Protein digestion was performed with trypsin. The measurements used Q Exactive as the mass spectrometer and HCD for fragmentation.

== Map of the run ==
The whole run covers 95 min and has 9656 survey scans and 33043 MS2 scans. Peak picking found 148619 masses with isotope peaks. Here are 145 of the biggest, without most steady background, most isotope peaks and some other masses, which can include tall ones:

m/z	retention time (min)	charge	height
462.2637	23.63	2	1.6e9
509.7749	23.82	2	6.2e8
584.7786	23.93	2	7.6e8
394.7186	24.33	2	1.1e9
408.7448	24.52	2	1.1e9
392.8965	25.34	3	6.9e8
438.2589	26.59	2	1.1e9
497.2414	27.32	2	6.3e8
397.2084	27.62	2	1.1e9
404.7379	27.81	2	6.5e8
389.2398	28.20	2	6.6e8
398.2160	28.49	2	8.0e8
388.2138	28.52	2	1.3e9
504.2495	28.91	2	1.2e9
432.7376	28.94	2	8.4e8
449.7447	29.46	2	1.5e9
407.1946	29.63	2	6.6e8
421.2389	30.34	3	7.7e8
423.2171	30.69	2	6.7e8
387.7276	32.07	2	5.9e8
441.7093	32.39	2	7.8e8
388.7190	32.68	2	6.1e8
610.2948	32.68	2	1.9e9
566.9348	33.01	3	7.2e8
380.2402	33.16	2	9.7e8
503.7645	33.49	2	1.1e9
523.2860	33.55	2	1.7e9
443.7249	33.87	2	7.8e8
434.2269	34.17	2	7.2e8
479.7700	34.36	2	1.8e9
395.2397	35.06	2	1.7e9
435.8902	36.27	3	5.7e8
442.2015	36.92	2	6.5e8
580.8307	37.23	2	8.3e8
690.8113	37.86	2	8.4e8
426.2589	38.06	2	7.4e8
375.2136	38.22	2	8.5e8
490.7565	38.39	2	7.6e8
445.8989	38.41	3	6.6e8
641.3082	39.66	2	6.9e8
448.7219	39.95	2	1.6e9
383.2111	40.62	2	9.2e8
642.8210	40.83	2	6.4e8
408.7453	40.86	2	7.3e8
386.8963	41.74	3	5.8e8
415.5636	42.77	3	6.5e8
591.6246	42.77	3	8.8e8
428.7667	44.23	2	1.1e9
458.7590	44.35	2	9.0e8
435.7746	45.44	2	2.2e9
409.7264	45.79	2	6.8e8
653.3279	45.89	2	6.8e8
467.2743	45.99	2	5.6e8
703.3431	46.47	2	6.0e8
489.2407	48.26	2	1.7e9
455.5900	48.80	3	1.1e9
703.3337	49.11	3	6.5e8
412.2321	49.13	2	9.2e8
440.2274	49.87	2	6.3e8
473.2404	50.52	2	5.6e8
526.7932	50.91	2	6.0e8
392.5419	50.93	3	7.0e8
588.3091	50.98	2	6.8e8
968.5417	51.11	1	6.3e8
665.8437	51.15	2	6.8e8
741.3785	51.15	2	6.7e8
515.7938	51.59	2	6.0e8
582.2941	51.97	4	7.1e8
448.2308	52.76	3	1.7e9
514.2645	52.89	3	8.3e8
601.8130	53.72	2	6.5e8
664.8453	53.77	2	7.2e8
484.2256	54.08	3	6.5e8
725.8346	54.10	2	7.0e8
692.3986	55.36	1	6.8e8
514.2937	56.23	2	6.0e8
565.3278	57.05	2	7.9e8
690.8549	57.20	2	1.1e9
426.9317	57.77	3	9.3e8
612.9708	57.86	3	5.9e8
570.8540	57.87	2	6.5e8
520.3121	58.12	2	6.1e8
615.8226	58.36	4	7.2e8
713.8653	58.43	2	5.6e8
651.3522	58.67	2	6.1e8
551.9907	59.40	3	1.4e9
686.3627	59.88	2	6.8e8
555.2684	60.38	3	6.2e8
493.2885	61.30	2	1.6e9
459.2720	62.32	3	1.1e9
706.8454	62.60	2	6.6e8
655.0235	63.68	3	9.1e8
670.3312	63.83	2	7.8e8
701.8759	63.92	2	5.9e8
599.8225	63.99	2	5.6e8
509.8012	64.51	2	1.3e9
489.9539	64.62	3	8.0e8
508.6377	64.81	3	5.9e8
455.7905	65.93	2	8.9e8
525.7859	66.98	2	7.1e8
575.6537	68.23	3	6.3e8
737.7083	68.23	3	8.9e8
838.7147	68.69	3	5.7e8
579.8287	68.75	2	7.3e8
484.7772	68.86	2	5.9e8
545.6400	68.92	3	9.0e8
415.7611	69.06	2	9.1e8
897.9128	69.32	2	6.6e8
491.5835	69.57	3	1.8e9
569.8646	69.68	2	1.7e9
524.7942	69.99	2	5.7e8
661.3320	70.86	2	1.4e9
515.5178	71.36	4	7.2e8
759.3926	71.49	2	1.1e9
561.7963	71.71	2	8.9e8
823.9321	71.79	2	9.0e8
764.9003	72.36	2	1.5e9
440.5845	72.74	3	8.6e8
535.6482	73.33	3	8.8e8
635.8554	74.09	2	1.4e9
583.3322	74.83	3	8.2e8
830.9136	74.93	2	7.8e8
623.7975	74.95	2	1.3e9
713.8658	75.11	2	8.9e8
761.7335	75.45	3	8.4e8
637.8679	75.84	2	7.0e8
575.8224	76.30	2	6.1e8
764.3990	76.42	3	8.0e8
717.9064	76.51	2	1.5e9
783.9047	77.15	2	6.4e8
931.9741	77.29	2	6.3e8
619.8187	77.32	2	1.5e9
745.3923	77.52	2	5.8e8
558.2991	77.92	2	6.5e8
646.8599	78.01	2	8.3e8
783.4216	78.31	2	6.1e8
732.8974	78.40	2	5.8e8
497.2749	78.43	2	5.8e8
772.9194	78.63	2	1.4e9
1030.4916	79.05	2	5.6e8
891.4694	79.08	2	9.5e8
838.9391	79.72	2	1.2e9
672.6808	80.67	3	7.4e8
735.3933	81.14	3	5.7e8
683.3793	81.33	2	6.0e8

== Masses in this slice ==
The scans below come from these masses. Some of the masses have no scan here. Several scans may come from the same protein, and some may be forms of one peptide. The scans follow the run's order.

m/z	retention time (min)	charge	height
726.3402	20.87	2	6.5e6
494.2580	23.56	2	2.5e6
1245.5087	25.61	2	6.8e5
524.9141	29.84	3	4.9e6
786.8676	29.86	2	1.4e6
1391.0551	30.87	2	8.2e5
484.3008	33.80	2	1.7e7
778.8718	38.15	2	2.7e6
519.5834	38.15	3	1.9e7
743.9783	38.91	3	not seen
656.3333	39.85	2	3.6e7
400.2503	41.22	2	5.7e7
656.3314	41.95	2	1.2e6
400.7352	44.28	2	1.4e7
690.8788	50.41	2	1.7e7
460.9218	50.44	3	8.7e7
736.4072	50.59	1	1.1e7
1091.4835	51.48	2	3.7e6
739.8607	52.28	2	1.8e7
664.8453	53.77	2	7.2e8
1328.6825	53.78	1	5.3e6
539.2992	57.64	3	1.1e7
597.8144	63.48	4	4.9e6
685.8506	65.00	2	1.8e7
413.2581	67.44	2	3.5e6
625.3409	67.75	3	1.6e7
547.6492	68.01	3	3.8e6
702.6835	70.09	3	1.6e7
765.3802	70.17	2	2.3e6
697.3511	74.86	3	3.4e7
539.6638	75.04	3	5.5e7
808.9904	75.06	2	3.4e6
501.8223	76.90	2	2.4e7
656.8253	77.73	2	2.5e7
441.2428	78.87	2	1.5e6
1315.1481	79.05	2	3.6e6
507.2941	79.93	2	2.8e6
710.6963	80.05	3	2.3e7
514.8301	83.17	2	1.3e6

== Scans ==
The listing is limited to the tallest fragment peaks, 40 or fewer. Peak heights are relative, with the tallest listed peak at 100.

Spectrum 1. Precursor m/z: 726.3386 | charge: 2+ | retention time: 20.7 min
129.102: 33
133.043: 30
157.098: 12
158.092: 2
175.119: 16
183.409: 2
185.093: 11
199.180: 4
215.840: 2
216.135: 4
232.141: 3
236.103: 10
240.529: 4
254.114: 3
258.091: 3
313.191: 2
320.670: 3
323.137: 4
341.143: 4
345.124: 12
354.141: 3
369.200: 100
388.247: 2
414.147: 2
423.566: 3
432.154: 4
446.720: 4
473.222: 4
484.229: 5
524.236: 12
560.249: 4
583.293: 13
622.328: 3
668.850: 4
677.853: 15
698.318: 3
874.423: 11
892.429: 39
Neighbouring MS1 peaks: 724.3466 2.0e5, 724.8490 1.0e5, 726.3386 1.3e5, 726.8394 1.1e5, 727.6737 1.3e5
Identified fragments: y1 at 175.119, y2 at 232.141, y3 at 369.200, y4 at 484.229, y5 at 583.293, y6 at 698.318, y8 at 892.429, y8^2 at 446.720, b2 at 185.093, b3 at 345.124, b4 at 432.154, b5 at 560.249, y1-NH3 at 158.092, y8-H2O at 874.423, b4-H2O at 414.147, a2 at 157.098, internal SK at 216.135, internal PC[+57.0215] at 258.091, internal PC[+57.0215]SK at 473.222, internal PPDVD at 524.236, immonium C(cam) at 133.043
Candidates, best first:
1. SPC[+57.0215]SKPPDVDHGR (high, 99%)

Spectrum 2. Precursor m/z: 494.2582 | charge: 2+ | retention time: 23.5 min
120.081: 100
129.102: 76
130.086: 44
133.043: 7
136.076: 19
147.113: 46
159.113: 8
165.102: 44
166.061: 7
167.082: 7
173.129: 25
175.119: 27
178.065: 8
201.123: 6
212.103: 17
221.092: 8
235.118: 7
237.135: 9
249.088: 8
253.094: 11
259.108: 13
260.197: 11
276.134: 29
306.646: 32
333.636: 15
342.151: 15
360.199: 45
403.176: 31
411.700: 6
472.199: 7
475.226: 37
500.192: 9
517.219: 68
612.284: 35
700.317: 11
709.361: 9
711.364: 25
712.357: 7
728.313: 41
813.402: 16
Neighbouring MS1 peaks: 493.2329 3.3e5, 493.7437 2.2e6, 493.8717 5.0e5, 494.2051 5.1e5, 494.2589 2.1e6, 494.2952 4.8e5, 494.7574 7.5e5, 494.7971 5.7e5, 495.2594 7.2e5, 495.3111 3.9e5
Identified fragments: y1 at 147.113, y2 at 260.197, b3 at 403.176, b4 at 517.219, b6 at 728.313, y1-H2O at 129.102, y1-NH3 at 130.086, b4-NH3 at 500.192, a6 at 700.317
Candidates, best first:
1. RMDNPNIK (high, 98%)

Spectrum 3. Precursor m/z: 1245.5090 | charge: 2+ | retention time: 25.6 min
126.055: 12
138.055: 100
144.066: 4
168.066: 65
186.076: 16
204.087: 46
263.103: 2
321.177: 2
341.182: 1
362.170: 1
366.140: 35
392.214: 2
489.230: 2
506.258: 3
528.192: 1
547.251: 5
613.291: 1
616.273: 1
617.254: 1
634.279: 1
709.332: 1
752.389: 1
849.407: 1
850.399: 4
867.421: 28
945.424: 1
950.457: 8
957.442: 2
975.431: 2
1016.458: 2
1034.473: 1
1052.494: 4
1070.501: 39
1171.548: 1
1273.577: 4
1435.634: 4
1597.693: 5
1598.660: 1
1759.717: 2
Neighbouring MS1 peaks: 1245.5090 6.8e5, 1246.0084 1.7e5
Identified fragments: y3 at 321.177, y4 at 392.214, y5 at 506.258, y7 at 752.389, b2 at 263.103, b3 at 362.170, b5 at 547.251, b6 at 634.279, y5-NH3 at 489.230, b6-H2O at 616.273, b6-NH3 at 617.254, HexNAc fragment oxonium at 138.055, HexNAc fragment oxonium at 144.066, HexNAc-2H2O oxonium at 168.066, HexNAc-H2O oxonium at 186.076, HexNAc oxonium at 204.087, HexHexNAc oxonium at 366.140, Hex2HexNAc oxonium at 528.192, Y0 at 867.421, Y1 at 1070.501, Y2 at 1273.577, Y3 at 1435.634, Y4 at 1597.693, Y5 at 1759.717
Candidates, best first:
1. DFVN[+1622.5816]ASSK (fairly high, 90%)

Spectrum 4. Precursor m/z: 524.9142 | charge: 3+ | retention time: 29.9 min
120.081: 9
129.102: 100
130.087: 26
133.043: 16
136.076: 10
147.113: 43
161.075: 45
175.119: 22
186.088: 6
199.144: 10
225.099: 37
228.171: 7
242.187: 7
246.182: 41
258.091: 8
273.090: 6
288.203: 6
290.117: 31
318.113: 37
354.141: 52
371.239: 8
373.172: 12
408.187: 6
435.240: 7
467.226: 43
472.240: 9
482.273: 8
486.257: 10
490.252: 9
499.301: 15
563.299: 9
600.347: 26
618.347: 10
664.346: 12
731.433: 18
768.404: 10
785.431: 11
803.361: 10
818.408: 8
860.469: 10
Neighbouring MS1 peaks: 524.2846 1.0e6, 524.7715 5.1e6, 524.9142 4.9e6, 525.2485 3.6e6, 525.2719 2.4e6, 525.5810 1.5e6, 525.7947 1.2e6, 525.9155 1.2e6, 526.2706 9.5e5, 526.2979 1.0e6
Identified fragments: y1 at 175.119, y2 at 288.203, y3 at 435.240, y4 at 563.299, y5 at 664.346, b2 at 225.099, b3 at 354.141, b4 at 467.226, y3-CH4SO at 371.239, y4-CH4SO at 499.301, y5-CH4SO at 600.347, y7-CH4SO at 785.431, immonium C(cam) at 133.043
Candidates, best first:
1. SHELPC[+57.0215]GQTQM[+15.9949]IR (high, 99%)

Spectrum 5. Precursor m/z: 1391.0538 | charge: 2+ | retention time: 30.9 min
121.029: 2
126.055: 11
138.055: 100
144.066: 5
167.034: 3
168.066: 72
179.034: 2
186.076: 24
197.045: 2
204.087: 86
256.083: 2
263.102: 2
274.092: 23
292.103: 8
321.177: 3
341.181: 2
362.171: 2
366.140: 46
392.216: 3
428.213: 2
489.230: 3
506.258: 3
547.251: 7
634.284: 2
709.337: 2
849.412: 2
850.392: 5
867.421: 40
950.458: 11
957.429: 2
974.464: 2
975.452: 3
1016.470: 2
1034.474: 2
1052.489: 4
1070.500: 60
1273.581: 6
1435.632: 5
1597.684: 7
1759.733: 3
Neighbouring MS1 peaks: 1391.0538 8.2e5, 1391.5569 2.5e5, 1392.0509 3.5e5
Identified fragments: y3 at 321.177, y4 at 392.216, y5 at 506.258, b2 at 263.102, b3 at 362.171, b5 at 547.251, b6 at 634.284, y5-NH3 at 489.230, HexNAc fragment oxonium at 138.055, HexNAc fragment oxonium at 144.066, HexNAc-2H2O oxonium at 168.066, HexNAc-H2O oxonium at 186.076, HexNAc oxonium at 204.087, NeuAc-H2O oxonium at 274.092, NeuAc oxonium at 292.103, HexHexNAc oxonium at 366.140, Y0 at 867.421, Y1 at 1070.500, Y2 at 1273.581, Y3 at 1435.632, Y4 at 1597.684, Y5 at 1759.733
Candidates, best first:
1. DFVN[+1913.6770]ASSK (fairly high, 90%)

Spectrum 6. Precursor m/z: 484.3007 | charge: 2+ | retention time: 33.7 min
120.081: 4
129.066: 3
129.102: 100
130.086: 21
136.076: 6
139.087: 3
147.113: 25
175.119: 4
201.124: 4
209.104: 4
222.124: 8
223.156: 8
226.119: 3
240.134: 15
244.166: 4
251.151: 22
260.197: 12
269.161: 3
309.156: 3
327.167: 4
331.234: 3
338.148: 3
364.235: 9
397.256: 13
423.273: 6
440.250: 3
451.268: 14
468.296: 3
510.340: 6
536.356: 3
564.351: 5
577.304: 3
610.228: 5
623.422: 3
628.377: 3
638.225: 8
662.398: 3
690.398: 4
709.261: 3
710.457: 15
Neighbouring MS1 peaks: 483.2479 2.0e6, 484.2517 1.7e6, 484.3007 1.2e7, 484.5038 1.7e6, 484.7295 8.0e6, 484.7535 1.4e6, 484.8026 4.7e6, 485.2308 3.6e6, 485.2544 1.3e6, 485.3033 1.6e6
Identified fragments: y1 at 147.113, y2 at 260.197, y3 at 397.256, y4 at 510.340, y5 at 623.422, y6 at 710.457, y1-H2O at 129.102, y1-NH3 at 130.086, b2-H2O at 240.134, b3-H2O at 327.167, b4-H2O at 440.250, b6-H2O at 690.398, internal LLH at 364.235, internal SLLH at 451.268
Candidates, best first:
1. EKSLLHLK (high, 99%)

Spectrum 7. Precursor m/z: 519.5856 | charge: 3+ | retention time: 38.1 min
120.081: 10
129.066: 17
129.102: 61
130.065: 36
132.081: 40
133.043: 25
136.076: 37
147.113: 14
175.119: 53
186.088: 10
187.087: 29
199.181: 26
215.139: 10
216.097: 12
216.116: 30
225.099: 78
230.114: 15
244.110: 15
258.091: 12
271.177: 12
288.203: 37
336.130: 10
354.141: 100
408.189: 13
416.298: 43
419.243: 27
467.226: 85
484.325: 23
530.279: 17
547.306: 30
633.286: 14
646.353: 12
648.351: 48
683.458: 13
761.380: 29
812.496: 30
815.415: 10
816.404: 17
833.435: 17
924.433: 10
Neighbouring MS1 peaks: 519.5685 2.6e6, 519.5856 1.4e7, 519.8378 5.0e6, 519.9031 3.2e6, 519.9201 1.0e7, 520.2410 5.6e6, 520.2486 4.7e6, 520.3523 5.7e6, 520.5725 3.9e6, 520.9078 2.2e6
Compared with scan 4, the neutral mass is about 15.99 Da lighter. Shared peaks include that scan's b2, b3, b4, y1 and y2. Shifted by that mass: that scan's y4 to 547.306, y5 to 648.351.
Identified fragments: y1 at 175.119, y2 at 288.203, y3 at 419.243, y4 at 547.306, y5 at 648.351, y7 at 833.435, b2 at 225.099, b3 at 354.141, b4 at 467.226, y2-NH3 at 271.177, y4-NH3 at 530.279, y7-H2O at 815.415, y7-NH3 at 816.404, b3-H2O at 336.130, internal GQ at 186.088, internal QT at 230.114, internal PC[+57.0215] at 258.091, immonium C(cam) at 133.043
Candidates, best first:
1. SHELPC[+57.0215]GQTQMIR (fairly high, 90%)

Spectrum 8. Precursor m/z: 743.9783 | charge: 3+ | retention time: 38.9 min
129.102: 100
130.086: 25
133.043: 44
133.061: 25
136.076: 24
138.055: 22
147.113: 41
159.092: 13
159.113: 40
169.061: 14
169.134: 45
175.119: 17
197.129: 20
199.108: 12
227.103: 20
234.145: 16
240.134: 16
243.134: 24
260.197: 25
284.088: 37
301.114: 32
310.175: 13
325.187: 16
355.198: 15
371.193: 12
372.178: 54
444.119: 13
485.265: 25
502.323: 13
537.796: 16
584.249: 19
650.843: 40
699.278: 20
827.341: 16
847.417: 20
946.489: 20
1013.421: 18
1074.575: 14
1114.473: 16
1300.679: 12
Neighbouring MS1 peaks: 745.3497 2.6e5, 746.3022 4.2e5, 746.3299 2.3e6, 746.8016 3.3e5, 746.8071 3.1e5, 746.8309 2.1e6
Identified fragments: y1 at 147.113, y2 at 310.175, y4 at 584.249, y5 at 699.278, y6 at 827.341, y7 at 1013.421, y8 at 1114.473, y1-H2O at 129.102, y1-NH3 at 130.086, b2-H2O at 169.061, b3-H2O at 284.088, b4-H2O at 444.119, internal PVQ at 325.187, immonium C(cam) at 133.043, immonium Y at 136.076, immonium W at 159.092
Candidates, best first:
1. EGDC[+57.0215]PVQSDKTWQDC[+57.0215]NYK (fairly high, 90%)

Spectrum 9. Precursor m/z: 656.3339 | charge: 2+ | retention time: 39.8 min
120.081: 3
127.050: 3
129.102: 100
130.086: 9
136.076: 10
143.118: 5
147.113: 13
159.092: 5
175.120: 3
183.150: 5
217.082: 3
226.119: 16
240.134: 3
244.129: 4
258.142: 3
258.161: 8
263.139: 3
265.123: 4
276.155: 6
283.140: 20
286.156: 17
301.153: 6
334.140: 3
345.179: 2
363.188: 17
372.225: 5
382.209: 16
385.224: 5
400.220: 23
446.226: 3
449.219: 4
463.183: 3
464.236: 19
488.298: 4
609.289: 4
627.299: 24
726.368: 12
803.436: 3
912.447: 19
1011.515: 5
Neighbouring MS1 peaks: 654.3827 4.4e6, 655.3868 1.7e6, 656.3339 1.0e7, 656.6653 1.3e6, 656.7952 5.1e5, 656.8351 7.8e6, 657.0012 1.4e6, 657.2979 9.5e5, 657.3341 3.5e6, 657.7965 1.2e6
Identified fragments: y1 at 147.113, y2 at 276.155, y3 at 363.188, y4 at 464.236, y5 at 627.299, y6 at 726.368, y7 at 912.447, y8 at 1011.515, b3 at 301.153, b4 at 400.220, y1-H2O at 129.102, y1-NH3 at 130.086, y2-H2O at 258.142, y3-H2O at 345.179, y4-H2O at 446.226, y5-H2O at 609.289, b3-H2O at 283.140, b4-H2O at 382.209, a4 at 372.225, internal SE at 217.082, internal DK at 244.129, internal VW-CO at 258.161, internal VY at 263.139, internal VW at 286.156, internal VWV at 385.224, internal WVY at 449.219, immonium Y at 136.076, immonium W at 159.092
Candidates, best first:
1. GDKVWVYTSEK (high, 99%)

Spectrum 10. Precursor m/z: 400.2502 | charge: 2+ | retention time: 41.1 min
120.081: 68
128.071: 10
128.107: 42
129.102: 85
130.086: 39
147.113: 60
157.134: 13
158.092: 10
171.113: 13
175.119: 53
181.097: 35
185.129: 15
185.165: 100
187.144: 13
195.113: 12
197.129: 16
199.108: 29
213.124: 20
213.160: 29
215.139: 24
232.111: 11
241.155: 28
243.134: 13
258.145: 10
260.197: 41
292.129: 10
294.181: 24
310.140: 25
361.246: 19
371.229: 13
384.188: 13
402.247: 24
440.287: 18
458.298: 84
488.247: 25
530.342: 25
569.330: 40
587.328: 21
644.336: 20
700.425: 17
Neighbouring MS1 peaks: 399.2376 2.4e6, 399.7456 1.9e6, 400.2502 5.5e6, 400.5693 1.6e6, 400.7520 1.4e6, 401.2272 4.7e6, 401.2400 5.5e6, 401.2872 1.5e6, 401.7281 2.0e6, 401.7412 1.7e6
Identified fragments: y1 at 147.113, y2 at 260.197, y3 at 361.246, y4 at 458.298, y6 at 700.425, b2 at 213.160, y1-H2O at 129.102, y1-NH3 at 130.086, y4-H2O at 440.287, y5-H2O at 569.330, a2 at 185.165
Candidates, best first:
1. VLEPTLK (fairly high, 95%)

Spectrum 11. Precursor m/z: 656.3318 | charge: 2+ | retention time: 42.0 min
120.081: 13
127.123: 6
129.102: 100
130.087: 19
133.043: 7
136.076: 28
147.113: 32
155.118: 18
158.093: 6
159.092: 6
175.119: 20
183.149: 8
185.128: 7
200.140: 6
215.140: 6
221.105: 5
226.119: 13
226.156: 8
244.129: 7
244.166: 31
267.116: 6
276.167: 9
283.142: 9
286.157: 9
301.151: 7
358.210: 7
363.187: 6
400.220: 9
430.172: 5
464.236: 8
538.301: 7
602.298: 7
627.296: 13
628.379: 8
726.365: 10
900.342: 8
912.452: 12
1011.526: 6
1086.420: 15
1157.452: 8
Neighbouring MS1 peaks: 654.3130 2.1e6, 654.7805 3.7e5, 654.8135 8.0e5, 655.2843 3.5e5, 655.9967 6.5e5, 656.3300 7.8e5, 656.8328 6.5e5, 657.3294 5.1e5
The same precursor as scan 9, but 2 min later. Recurring here: that scan's b4, y1, y3, y4, y5, y6, y7 and y8.
Identified fragments: y1 at 147.113, y3 at 363.187, y4 at 464.236, y5 at 627.296, y6 at 726.365, y7 at 912.452, y8 at 1011.526, b3 at 301.151, b4 at 400.220, y1-H2O at 129.102, y1-NH3 at 130.087, b3-H2O at 283.142, immonium Y at 136.076, immonium W at 159.092
Candidates, best first:
1. GDKVWVYTSEK (high, 99%)

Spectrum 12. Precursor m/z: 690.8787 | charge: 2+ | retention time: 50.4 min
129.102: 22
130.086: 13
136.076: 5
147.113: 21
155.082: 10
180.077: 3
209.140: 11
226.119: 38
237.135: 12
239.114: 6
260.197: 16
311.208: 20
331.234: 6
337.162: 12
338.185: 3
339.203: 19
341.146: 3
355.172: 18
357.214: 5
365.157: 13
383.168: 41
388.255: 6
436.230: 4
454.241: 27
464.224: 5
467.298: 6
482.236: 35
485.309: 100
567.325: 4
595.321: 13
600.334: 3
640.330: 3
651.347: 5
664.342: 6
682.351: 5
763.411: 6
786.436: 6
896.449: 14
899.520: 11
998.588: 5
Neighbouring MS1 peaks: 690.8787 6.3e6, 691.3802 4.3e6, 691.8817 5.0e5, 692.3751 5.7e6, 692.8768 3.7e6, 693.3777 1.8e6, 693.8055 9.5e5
Identified fragments: y1 at 147.113, y2 at 260.197, y3 at 331.234, y4 at 388.255, y5 at 485.309, y6 at 600.334, y8 at 786.436, y9 at 899.520, y10 at 998.588, b4 at 383.168, b5 at 482.236, b6 at 595.321, b7 at 682.351, b9 at 896.449, y1-H2O at 129.102, y1-NH3 at 130.086, b4-H2O at 365.157, b5-H2O at 464.224, b7-H2O at 664.342, b8-H2O at 763.411, a4 at 355.172, a5 at 454.241, a6 at 567.325, internal PG at 155.082, internal HV-CO at 209.140, internal PGA at 226.119, internal HV at 237.135, internal TH at 239.114, internal THV at 338.185, internal PGAL at 339.203, internal DPGA at 341.146
Candidates, best first:
1. SGTHVLSVDPGALK (high, 99%)

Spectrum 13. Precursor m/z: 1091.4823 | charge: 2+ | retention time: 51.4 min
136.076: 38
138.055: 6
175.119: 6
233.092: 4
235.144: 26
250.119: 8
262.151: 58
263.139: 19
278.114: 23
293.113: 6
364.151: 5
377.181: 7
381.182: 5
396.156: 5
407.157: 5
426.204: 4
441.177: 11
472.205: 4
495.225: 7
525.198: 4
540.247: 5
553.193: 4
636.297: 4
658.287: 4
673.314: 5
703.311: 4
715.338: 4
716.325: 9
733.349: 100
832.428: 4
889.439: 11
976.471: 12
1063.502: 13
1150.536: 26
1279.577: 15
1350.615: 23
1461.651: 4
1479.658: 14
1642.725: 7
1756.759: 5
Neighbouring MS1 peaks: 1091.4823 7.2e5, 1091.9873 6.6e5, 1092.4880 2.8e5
Identified fragments: y1 at 175.119, y2 at 262.151, y3 at 377.181, y6 at 636.297, y7 at 733.349, y9 at 889.439, y10 at 976.471, y11 at 1063.502, y12 at 1150.536, y13 at 1279.577, y14 at 1350.615, y15 at 1479.658, y16 at 1642.725, y17 at 1756.759, b2 at 263.139, b3 at 426.204, b4 at 540.247, b5 at 703.311, y7-H2O at 715.338, y7-NH3 at 716.325, y15-H2O at 1461.651, a2 at 235.144, internal YN-CO at 250.119, internal YN at 278.114, internal YE at 293.113, internal YEA at 364.151, internal NYE at 407.157, internal YNY at 441.177, internal PGTTD at 472.205, immonium Y at 136.076
Candidates, best first:
1. YVYNYEAESSSGVPGTTDSR (high, 99%)

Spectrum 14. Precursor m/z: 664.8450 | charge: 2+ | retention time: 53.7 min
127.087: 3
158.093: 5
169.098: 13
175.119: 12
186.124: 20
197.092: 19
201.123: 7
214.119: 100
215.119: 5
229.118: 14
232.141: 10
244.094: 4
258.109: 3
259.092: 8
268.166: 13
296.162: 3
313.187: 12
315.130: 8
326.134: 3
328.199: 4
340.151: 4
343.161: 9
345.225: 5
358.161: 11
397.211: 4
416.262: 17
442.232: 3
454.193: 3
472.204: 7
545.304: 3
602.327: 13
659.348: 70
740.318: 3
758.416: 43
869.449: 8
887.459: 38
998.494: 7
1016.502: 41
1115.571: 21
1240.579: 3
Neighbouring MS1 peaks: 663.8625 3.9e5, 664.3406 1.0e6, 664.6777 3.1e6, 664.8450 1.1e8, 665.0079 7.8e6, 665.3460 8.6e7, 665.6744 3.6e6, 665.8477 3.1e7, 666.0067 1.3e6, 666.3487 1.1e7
Identified fragments: y1 at 175.119, y2 at 232.141, y3 at 345.225, y4 at 416.262, y5 at 545.304, y6 at 602.327, y7 at 659.348, y8 at 758.416, y9 at 887.459, y10 at 1016.502, y11 at 1115.571, b2 at 214.119, b3 at 313.187, b4 at 442.232, y1-NH3 at 158.093, y3-NH3 at 328.199, y9-H2O at 869.449, y10-H2O at 998.494, b2-NH3 at 197.092, b3-NH3 at 296.162, a2 at 186.124, internal VE-CO at 201.123, internal VE at 229.118, internal GGE at 244.094, internal GEA at 258.109, internal EE at 259.092, internal GGEA at 315.130, internal VEE-H2O at 340.151, internal NVE at 343.161, internal VEE at 358.161, internal NVEE at 472.204
Candidates, best first:
1. VNVEEVGGEALGR (high, 99%)

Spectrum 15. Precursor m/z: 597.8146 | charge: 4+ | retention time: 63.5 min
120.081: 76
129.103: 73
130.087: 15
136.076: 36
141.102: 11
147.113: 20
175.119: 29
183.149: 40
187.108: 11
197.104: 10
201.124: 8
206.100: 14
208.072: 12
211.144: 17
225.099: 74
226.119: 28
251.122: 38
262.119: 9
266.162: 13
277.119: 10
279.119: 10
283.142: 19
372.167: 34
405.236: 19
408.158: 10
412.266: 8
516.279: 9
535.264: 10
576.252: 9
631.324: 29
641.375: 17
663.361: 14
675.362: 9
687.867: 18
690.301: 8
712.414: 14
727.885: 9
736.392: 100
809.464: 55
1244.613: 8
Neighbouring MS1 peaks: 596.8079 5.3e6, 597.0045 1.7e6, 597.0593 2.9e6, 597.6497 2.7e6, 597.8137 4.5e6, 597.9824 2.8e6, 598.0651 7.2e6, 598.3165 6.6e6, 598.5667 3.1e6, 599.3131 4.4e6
Identified fragments: y1 at 175.119, y8^2 at 516.279, y10^2 at 631.324, y11^2 at 687.867, y12^2 at 736.392, b2 at 225.099, b3 at 372.167, b5 at 576.252, b6 at 690.301, y10-NH3 at 1244.613, y12-NH3^2 at 727.885, a2 at 197.104, internal PL-CO at 183.149, internal LS at 201.124, internal PL at 211.144, immonium F at 120.081
Candidates, best first:
1. SHFFGNKVPLTEEEELLSRR (fairly high, 90%)

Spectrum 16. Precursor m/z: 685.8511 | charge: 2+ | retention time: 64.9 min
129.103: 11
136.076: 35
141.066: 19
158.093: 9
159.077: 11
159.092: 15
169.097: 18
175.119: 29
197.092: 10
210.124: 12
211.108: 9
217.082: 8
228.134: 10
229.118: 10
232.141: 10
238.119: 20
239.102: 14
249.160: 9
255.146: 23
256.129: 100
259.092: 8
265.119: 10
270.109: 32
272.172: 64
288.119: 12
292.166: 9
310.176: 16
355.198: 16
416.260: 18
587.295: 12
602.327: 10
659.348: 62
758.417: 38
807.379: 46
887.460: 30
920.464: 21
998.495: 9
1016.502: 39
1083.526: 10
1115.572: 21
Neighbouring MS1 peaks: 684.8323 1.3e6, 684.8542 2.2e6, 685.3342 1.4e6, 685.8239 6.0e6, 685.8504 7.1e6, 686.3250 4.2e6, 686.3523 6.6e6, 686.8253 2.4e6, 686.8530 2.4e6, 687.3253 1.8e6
Compared with scan 14, this peptide measures about 42.01 Da heavier. The peaks in common include scan 14's y2, y4, y6, y7, y8, y9, y10 and y11. Shifted by that mass: that scan's b2 to 256.129, b3 to 355.198.
Identified fragments: y1 at 175.119, y2 at 232.141, y4 at 416.260, y6 at 602.327, y7 at 659.348, y8 at 758.417, y9 at 887.460, y10 at 1016.502, y11 at 1115.572, b2 at 256.129, b3 at 355.198, y1-NH3 at 158.093, y10-H2O at 998.495, b2-H2O at 238.119, b2-NH3 at 239.102, a2 at 228.134, internal VE-H2O at 211.108, internal VE at 229.118, internal EE at 259.092
Candidates, best first:
1. [+42.0106]-VNVEEVGGEALGR (medium, 70%)

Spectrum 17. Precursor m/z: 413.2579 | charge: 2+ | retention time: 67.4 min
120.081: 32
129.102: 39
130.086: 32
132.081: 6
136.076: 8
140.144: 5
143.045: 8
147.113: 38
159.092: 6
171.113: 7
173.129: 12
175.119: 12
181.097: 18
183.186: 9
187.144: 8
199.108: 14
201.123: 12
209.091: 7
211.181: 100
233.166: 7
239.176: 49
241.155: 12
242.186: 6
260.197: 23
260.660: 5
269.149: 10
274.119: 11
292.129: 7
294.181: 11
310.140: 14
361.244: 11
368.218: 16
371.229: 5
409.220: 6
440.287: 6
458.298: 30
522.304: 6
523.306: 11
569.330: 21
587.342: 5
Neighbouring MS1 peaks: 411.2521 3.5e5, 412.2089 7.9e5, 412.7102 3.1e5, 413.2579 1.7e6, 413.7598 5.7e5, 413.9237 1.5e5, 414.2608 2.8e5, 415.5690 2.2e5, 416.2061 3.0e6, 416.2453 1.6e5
Relative to scan 10, the neutral mass is about 26.02 Da heavier. Shared peaks include scan 10's y1, y2, y3 and y4. Shifted by that mass: scan 10's b2 to 239.176.
Identified fragments: y1 at 147.113, y2 at 260.197, y3 at 361.244, y4 at 458.298, y5 at 587.342, b2 at 239.176, b3 at 368.218, y1-H2O at 129.102, y1-NH3 at 130.086, y2-H2O at 242.186, y4-H2O at 440.287, y5-H2O at 569.330, a2 at 211.181, internal PT-CO at 171.113, internal PT-H2O at 181.097, internal PT at 199.108
Candidates, best first:
1. [+26.0157]-VLEPTLK (fairly high, 90%)

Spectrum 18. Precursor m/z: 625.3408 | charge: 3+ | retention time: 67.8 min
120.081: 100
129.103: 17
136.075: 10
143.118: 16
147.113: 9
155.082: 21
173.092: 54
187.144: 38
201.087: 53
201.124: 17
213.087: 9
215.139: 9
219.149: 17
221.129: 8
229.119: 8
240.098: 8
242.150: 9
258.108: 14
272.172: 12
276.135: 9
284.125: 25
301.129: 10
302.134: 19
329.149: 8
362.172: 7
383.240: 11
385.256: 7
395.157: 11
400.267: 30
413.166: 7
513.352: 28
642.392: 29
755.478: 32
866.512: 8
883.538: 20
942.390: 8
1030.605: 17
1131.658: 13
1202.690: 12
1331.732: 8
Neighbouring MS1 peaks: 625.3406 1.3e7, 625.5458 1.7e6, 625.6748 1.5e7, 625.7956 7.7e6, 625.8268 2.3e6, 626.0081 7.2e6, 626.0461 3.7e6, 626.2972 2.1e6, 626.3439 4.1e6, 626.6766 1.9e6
Identified fragments: y1 at 147.113, y3 at 400.267, y4 at 513.352, y5 at 642.392, y6 at 755.478, y7 at 883.538, y8 at 1030.605, y9 at 1131.658, y10 at 1202.690, y11 at 1331.732, b2 at 201.087, b3 at 302.134, y1-H2O at 129.103, y3-NH3 at 383.240, y7-NH3 at 866.512, b3-H2O at 284.125, a2 at 173.092, internal TL-CO at 187.144, internal TL at 215.139, internal QE-H2O at 240.098, internal LQ at 242.150, internal QE at 258.108, internal FQ at 276.135, immonium F at 120.081
Candidates, best first:
1. AETLQEATFQLELPRK (high, 99%)

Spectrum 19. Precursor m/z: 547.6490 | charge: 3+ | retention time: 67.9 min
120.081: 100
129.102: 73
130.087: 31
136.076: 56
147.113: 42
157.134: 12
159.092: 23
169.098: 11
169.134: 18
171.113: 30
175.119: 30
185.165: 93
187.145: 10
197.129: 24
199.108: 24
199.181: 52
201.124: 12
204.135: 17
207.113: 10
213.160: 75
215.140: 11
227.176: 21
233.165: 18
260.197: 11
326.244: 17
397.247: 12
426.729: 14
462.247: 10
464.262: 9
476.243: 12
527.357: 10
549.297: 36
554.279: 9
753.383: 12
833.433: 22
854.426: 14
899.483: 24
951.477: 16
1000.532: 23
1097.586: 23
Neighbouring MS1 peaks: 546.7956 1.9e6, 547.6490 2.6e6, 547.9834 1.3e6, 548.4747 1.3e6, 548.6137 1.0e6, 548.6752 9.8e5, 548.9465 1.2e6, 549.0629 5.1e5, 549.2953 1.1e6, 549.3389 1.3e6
Identified fragments: y1 at 147.113, y2 at 260.197, b2 at 227.176, b7 at 753.383, b8^2 at 426.729, y1-H2O at 129.102, y1-NH3 at 130.087, a2 at 199.181
Candidates, best first:
1. ILNHSTSVMRNKLK (medium, 80%)

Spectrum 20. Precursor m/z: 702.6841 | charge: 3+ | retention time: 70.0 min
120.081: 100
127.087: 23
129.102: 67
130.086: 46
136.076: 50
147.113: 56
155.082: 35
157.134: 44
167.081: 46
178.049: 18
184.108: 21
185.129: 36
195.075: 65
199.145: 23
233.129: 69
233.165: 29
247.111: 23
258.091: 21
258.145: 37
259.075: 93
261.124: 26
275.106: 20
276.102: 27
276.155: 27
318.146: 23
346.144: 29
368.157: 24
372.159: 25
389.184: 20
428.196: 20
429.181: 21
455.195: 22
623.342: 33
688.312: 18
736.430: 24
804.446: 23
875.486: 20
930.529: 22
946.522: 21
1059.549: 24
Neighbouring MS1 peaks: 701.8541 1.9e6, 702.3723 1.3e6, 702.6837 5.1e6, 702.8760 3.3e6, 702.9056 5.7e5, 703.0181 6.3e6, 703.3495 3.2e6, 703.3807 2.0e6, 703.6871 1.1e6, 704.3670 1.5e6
Identified fragments: y1 at 147.113, y2 at 276.155, y5 at 623.342, y6 at 736.430, y9 at 1059.549, b2 at 276.102, b3 at 389.184, y1-H2O at 129.102, y1-NH3 at 130.086, y2-H2O at 258.145, b2-H2O at 258.091, b2-NH3 at 259.075, b3-NH3 at 372.159, b4-H2O at 428.196, b4-NH3 at 429.181, b6-H2O at 688.312, internal GP-CO at 127.087, internal GP at 155.082, internal PY-CO at 233.129, internal PY at 261.124, internal GPY at 318.146, immonium F at 120.081, immonium Y at 136.076
Candidates, best first:
1. QM[+15.9949]LGPYAGNVEGHLSFLEK (fairly high, 90%)

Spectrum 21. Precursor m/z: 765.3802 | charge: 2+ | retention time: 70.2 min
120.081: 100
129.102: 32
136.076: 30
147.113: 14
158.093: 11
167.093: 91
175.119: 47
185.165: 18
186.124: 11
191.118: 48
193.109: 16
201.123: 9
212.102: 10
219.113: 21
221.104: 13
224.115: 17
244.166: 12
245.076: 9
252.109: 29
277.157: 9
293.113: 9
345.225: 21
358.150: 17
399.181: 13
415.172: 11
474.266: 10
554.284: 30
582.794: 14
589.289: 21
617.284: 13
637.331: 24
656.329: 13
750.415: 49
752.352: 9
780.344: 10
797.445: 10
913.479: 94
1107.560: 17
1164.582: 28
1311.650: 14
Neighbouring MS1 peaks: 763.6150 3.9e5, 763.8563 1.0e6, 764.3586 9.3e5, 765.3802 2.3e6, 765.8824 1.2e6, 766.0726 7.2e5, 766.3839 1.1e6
Identified fragments: y1 at 175.119, y3 at 345.225, y4 at 474.266, y5 at 637.331, y6 at 750.415, y1-NH3 at 158.093, immonium Y at 136.076
Candidates, best first:
1. EKGYC[+57.0215]AALYEGLR (fairly high, 85%)

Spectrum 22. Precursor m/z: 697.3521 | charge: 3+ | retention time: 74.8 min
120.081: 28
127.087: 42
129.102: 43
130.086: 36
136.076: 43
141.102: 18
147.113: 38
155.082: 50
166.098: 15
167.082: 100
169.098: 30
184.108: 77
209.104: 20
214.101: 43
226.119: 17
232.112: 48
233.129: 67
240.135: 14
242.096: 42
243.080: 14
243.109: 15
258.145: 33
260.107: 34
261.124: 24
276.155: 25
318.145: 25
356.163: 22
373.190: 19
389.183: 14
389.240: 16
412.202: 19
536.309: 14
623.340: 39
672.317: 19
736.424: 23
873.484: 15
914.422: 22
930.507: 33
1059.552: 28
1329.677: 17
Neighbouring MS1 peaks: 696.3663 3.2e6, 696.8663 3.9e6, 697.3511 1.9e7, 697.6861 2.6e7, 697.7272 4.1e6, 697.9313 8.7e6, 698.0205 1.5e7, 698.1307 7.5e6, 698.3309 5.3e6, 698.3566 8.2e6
Compared with scan 20, this peptide measures about 16.00 Da lighter. Recurring here: scan 20's y1, y2, y5, y6 and y9. Shifted by that mass: scan 20's b2 to 260.107, b3 to 373.190.
Identified fragments: y1 at 147.113, y2 at 276.155, y3 at 389.240, y4 at 536.309, y5 at 623.340, y6 at 736.424, y7 at 873.484, y8 at 930.507, y9 at 1059.552, y12 at 1329.677, b2 at 260.107, b3 at 373.190, y1-H2O at 129.102, y1-NH3 at 130.086, y2-H2O at 258.145, b2-H2O at 242.096, b2-NH3 at 243.080, b3-NH3 at 356.163, b4-H2O at 412.202, b6-H2O at 672.317, b9-H2O at 914.422, a2 at 232.112, internal GP-CO at 127.087, internal GP at 155.082, internal PY-CO at 233.129, internal AGN at 243.109, internal PY at 261.124, internal GPY at 318.145, internal GPYA at 389.183, immonium F at 120.081, immonium Y at 136.076
Candidates, best first:
1. QMLGPYAGNVEGHLSFLEK (high, 99%)

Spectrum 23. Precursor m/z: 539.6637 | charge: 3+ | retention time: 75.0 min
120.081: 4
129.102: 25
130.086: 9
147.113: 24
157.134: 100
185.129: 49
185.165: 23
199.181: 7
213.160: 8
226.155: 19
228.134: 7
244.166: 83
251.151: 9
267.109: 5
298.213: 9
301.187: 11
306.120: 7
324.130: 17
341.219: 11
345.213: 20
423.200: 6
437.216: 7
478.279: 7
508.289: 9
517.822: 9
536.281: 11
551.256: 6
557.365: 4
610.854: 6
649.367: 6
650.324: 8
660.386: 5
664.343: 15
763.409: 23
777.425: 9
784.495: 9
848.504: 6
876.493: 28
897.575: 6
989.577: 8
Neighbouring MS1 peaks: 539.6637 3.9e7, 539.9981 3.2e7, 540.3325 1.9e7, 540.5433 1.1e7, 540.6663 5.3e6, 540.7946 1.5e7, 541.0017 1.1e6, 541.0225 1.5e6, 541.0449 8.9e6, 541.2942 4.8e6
Identified fragments: y1 at 147.113, y2 at 244.166, y3 at 345.213, y5 at 557.365, y7 at 784.495, y8 at 897.575, y9^2 at 517.822, y11^2 at 610.854, y12^2 at 660.386, b2 at 185.129, b3 at 298.213, y1-H2O at 129.102, y1-NH3 at 130.086, y2-H2O at 226.155, a2 at 157.134, internal LV-CO at 185.165, internal LV at 213.160, internal LN at 228.134, internal HL at 251.151, internal EH at 267.109, internal GEH-H2O at 306.120, internal GEH at 324.130, internal LNL at 341.219, internal VGEH at 423.200, internal GEHL at 437.216, internal HLNL at 478.279
Candidates, best first:
1. ALLVGEHLNLIVTPK (high, 99%)

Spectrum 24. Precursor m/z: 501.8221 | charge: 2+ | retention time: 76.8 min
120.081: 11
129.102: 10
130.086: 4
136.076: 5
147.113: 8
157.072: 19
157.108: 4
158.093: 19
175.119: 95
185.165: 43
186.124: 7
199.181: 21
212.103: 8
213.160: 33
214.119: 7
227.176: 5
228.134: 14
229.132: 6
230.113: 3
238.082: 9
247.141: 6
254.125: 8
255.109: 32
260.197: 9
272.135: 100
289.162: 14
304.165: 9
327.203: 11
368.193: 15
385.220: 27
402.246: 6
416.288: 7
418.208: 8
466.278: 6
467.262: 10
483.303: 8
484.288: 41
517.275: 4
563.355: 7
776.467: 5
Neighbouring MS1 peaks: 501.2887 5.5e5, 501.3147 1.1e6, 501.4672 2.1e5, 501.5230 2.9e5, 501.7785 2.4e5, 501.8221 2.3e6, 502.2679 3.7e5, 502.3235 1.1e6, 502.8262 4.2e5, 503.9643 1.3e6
Identified fragments: y1 at 147.113, y2 at 260.197, y4 at 416.288, y5 at 563.355, y7 at 776.467, b2 at 227.176, y1-H2O at 129.102, y1-NH3 at 130.086, a2 at 199.181, immonium F at 120.081
Candidates, best first:
1. ILNVFGVIK (fairly high, 90%)

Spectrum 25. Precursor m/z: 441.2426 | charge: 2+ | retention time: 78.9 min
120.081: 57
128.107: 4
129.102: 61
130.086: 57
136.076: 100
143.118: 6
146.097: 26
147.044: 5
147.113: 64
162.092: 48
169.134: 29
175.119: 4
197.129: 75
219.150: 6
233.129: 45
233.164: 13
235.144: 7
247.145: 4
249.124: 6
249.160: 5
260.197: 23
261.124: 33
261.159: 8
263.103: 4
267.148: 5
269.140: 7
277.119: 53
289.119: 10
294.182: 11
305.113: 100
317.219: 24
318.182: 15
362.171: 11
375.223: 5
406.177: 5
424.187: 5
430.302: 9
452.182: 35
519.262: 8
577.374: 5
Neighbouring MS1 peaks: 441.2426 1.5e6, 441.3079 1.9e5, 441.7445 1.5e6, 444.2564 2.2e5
Identified fragments: no assignments
Candidates, best first: no confident match

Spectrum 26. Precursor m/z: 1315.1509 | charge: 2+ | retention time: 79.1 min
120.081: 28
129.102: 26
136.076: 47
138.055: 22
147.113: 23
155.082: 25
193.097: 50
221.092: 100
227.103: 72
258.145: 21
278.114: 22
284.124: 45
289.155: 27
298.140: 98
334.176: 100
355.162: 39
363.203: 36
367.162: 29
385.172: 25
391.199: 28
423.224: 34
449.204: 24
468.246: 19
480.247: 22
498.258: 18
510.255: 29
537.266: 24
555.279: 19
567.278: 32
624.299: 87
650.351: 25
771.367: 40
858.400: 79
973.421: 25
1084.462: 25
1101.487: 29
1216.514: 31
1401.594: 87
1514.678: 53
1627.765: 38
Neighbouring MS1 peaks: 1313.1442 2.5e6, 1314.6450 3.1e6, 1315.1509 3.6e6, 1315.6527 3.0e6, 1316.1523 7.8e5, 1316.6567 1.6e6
Identified fragments: y1 at 147.113, y3 at 423.224, y4 at 510.255, y5 at 567.278, y6 at 624.299, y7 at 771.367, y8 at 858.400, y9 at 973.421, y10 at 1101.487, y11 at 1216.514, y13 at 1401.594, y14 at 1514.678, y15 at 1627.765, b2 at 221.092, b3 at 334.176, y1-H2O at 129.102, y2-H2O at 258.145, y10-NH3 at 1084.462, a2 at 193.097, internal GP at 155.082, internal PE at 227.103, internal GPE at 284.124, internal PEA at 298.140, internal GPEA at 355.162, internal PEAS at 385.172, internal PEASI at 498.258, immonium F at 120.081, immonium Y at 136.076
Candidates, best first:
1. GYILGPEASIILGQDQDSFGGSFEK via the M+1 peak (high, 99%)

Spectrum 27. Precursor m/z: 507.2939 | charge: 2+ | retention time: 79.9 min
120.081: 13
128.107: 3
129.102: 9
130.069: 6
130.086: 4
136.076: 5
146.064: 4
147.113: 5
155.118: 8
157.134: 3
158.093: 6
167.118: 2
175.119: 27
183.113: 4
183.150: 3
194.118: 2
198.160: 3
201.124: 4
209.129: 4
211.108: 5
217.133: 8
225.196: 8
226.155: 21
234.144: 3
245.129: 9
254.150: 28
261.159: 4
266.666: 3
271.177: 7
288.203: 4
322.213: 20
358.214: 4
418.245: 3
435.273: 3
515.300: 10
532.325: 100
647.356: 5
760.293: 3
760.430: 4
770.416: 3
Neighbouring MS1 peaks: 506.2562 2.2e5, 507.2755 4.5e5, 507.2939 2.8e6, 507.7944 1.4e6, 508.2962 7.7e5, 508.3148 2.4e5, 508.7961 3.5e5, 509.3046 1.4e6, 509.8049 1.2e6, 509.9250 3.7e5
Identified fragments: y1 at 175.119, y2 at 288.203, y3 at 435.273, y4 at 532.325, y4^2 at 266.666, y5 at 647.356, y6 at 760.430, b2 at 254.150, y1-NH3 at 158.093, y2-NH3 at 271.177, y3-NH3 at 418.245, y4-NH3 at 515.300, a2 at 226.155, internal PF-CO at 217.133, internal PF at 245.129, internal FL at 261.159, internal PFL at 358.214, immonium F at 120.081
Candidates, best first:
1. [+26.0157]-INIDPFLR (fairly high, 90%)

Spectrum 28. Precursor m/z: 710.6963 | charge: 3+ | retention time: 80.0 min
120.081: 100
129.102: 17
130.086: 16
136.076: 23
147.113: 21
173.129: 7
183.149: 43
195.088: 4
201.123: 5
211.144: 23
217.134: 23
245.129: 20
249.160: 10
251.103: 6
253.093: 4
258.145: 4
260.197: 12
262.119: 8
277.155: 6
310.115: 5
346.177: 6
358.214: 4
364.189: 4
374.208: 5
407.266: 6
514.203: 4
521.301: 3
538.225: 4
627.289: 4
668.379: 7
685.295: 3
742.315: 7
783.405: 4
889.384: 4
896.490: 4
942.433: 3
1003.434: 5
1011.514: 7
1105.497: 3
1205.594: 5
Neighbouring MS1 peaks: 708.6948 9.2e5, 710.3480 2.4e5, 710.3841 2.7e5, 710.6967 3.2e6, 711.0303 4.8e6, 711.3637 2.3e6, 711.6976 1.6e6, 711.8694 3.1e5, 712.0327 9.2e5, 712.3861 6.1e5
Identified fragments: y1 at 147.113, y2 at 260.197, y3 at 407.266, y5 at 668.379, y6 at 783.405, y7 at 896.490, y8 at 1011.514, y10 at 1205.594, b2 at 245.129, b3 at 358.214, y1-H2O at 129.102, y1-NH3 at 130.086, a2 at 217.134, internal SL-CO at 173.129, internal PL-CO at 183.149, internal GH at 195.088, internal SL at 201.123, internal PL at 211.144, internal LY-CO at 249.160, internal YS at 251.103, internal HD at 253.093, internal SLG at 258.145, internal FN at 262.119, internal LY at 277.155, internal GHD at 310.115, internal LYS-H2O at 346.177, internal LYS at 364.189, internal PLY at 374.208, immonium F at 120.081, immonium Y at 136.076
Candidates, best first:
1. FPLYSLGFGHDLDFNFLK (high, 99%)

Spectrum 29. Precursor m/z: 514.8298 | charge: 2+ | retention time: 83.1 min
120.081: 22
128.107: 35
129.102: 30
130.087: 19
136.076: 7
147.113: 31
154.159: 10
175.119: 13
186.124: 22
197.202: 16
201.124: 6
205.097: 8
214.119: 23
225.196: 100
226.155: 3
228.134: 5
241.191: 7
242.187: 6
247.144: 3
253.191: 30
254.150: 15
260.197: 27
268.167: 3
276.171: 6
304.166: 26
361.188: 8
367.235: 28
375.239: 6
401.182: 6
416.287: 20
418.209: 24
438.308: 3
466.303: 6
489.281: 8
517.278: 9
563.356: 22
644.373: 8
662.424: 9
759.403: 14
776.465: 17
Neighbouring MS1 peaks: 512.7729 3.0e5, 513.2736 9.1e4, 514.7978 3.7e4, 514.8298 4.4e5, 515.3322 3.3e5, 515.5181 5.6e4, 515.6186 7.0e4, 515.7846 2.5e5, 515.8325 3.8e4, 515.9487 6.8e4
Against scan 24, this peptide measures about 26.02 Da heavier. The peaks in common include scan 24's y1, y2, y4, y5 and y7. Shifted by that mass: that scan's b2 to 253.191.
Identified fragments: y1 at 147.113, y2 at 260.197, y4 at 416.287, y5 at 563.356, y6 at 662.424, y7 at 776.465, b2 at 253.191, b3 at 367.235, b4 at 466.303, y1-H2O at 129.102, y1-NH3 at 130.087, y2-H2O at 242.187, a2 at 225.196, a4 at 438.308, internal NV-CO at 186.124, internal FG at 205.097, internal NV at 214.119, internal LN at 228.134, internal VF at 247.144, internal VFG at 304.166, internal NVF at 361.188, internal NVFG at 418.209, immonium F at 120.081
Candidates, best first:
1. [+26.0157]-ILNVFGVIK (fairly high, 85%)

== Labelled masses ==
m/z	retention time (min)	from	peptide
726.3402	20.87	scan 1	SPC[+57.0215]SKPPDVDHGR
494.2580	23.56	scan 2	RMDNPNIK
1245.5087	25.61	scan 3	DFVN[+1622.5816]ASSK
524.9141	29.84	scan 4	SHELPC[+57.0215]GQTQM[+15.9949]IR
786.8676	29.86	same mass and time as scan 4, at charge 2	SHELPC[+57.0215]GQTQM[+15.9949]IR
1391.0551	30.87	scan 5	DFVN[+1913.6770]ASSK
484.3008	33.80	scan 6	EKSLLHLK
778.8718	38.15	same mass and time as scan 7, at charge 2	SHELPC[+57.0215]GQTQMIR
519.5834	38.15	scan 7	SHELPC[+57.0215]GQTQMIR
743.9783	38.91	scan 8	EGDC[+57.0215]PVQSDKTWQDC[+57.0215]NYK
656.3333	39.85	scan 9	GDKVWVYTSEK
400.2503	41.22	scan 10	VLEPTLK
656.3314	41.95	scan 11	GDKVWVYTSEK
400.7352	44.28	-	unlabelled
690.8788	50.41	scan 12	SGTHVLSVDPGALK
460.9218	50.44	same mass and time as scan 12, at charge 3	SGTHVLSVDPGALK
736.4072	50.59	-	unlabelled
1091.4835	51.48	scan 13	YVYNYEAESSSGVPGTTDSR
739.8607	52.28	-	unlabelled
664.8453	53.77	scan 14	VNVEEVGGEALGR
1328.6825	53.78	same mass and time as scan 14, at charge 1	VNVEEVGGEALGR
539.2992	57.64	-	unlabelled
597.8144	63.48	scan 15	SHFFGNKVPLTEEEELLSRR
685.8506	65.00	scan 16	[+42.0106]-VNVEEVGGEALGR (uncertain)
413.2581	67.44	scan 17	[+26.0157]-VLEPTLK
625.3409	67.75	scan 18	AETLQEATFQLELPRK
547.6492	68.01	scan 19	ILNHSTSVMRNKLK (uncertain)
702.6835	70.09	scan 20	QM[+15.9949]LGPYAGNVEGHLSFLEK
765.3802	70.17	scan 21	EKGYC[+57.0215]AALYEGLR
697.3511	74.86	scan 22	QMLGPYAGNVEGHLSFLEK
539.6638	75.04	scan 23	ALLVGEHLNLIVTPK
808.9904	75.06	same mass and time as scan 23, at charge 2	ALLVGEHLNLIVTPK
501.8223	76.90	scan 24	ILNVFGVIK
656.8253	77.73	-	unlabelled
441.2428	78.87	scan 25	unlabelled
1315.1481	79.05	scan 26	GYILGPEASIILGQDQDSFGGSFEK via the M+1 peak
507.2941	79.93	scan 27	[+26.0157]-INIDPFLR
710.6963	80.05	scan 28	FPLYSLGFGHDLDFNFLK
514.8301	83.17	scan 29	[+26.0157]-ILNVFGVIK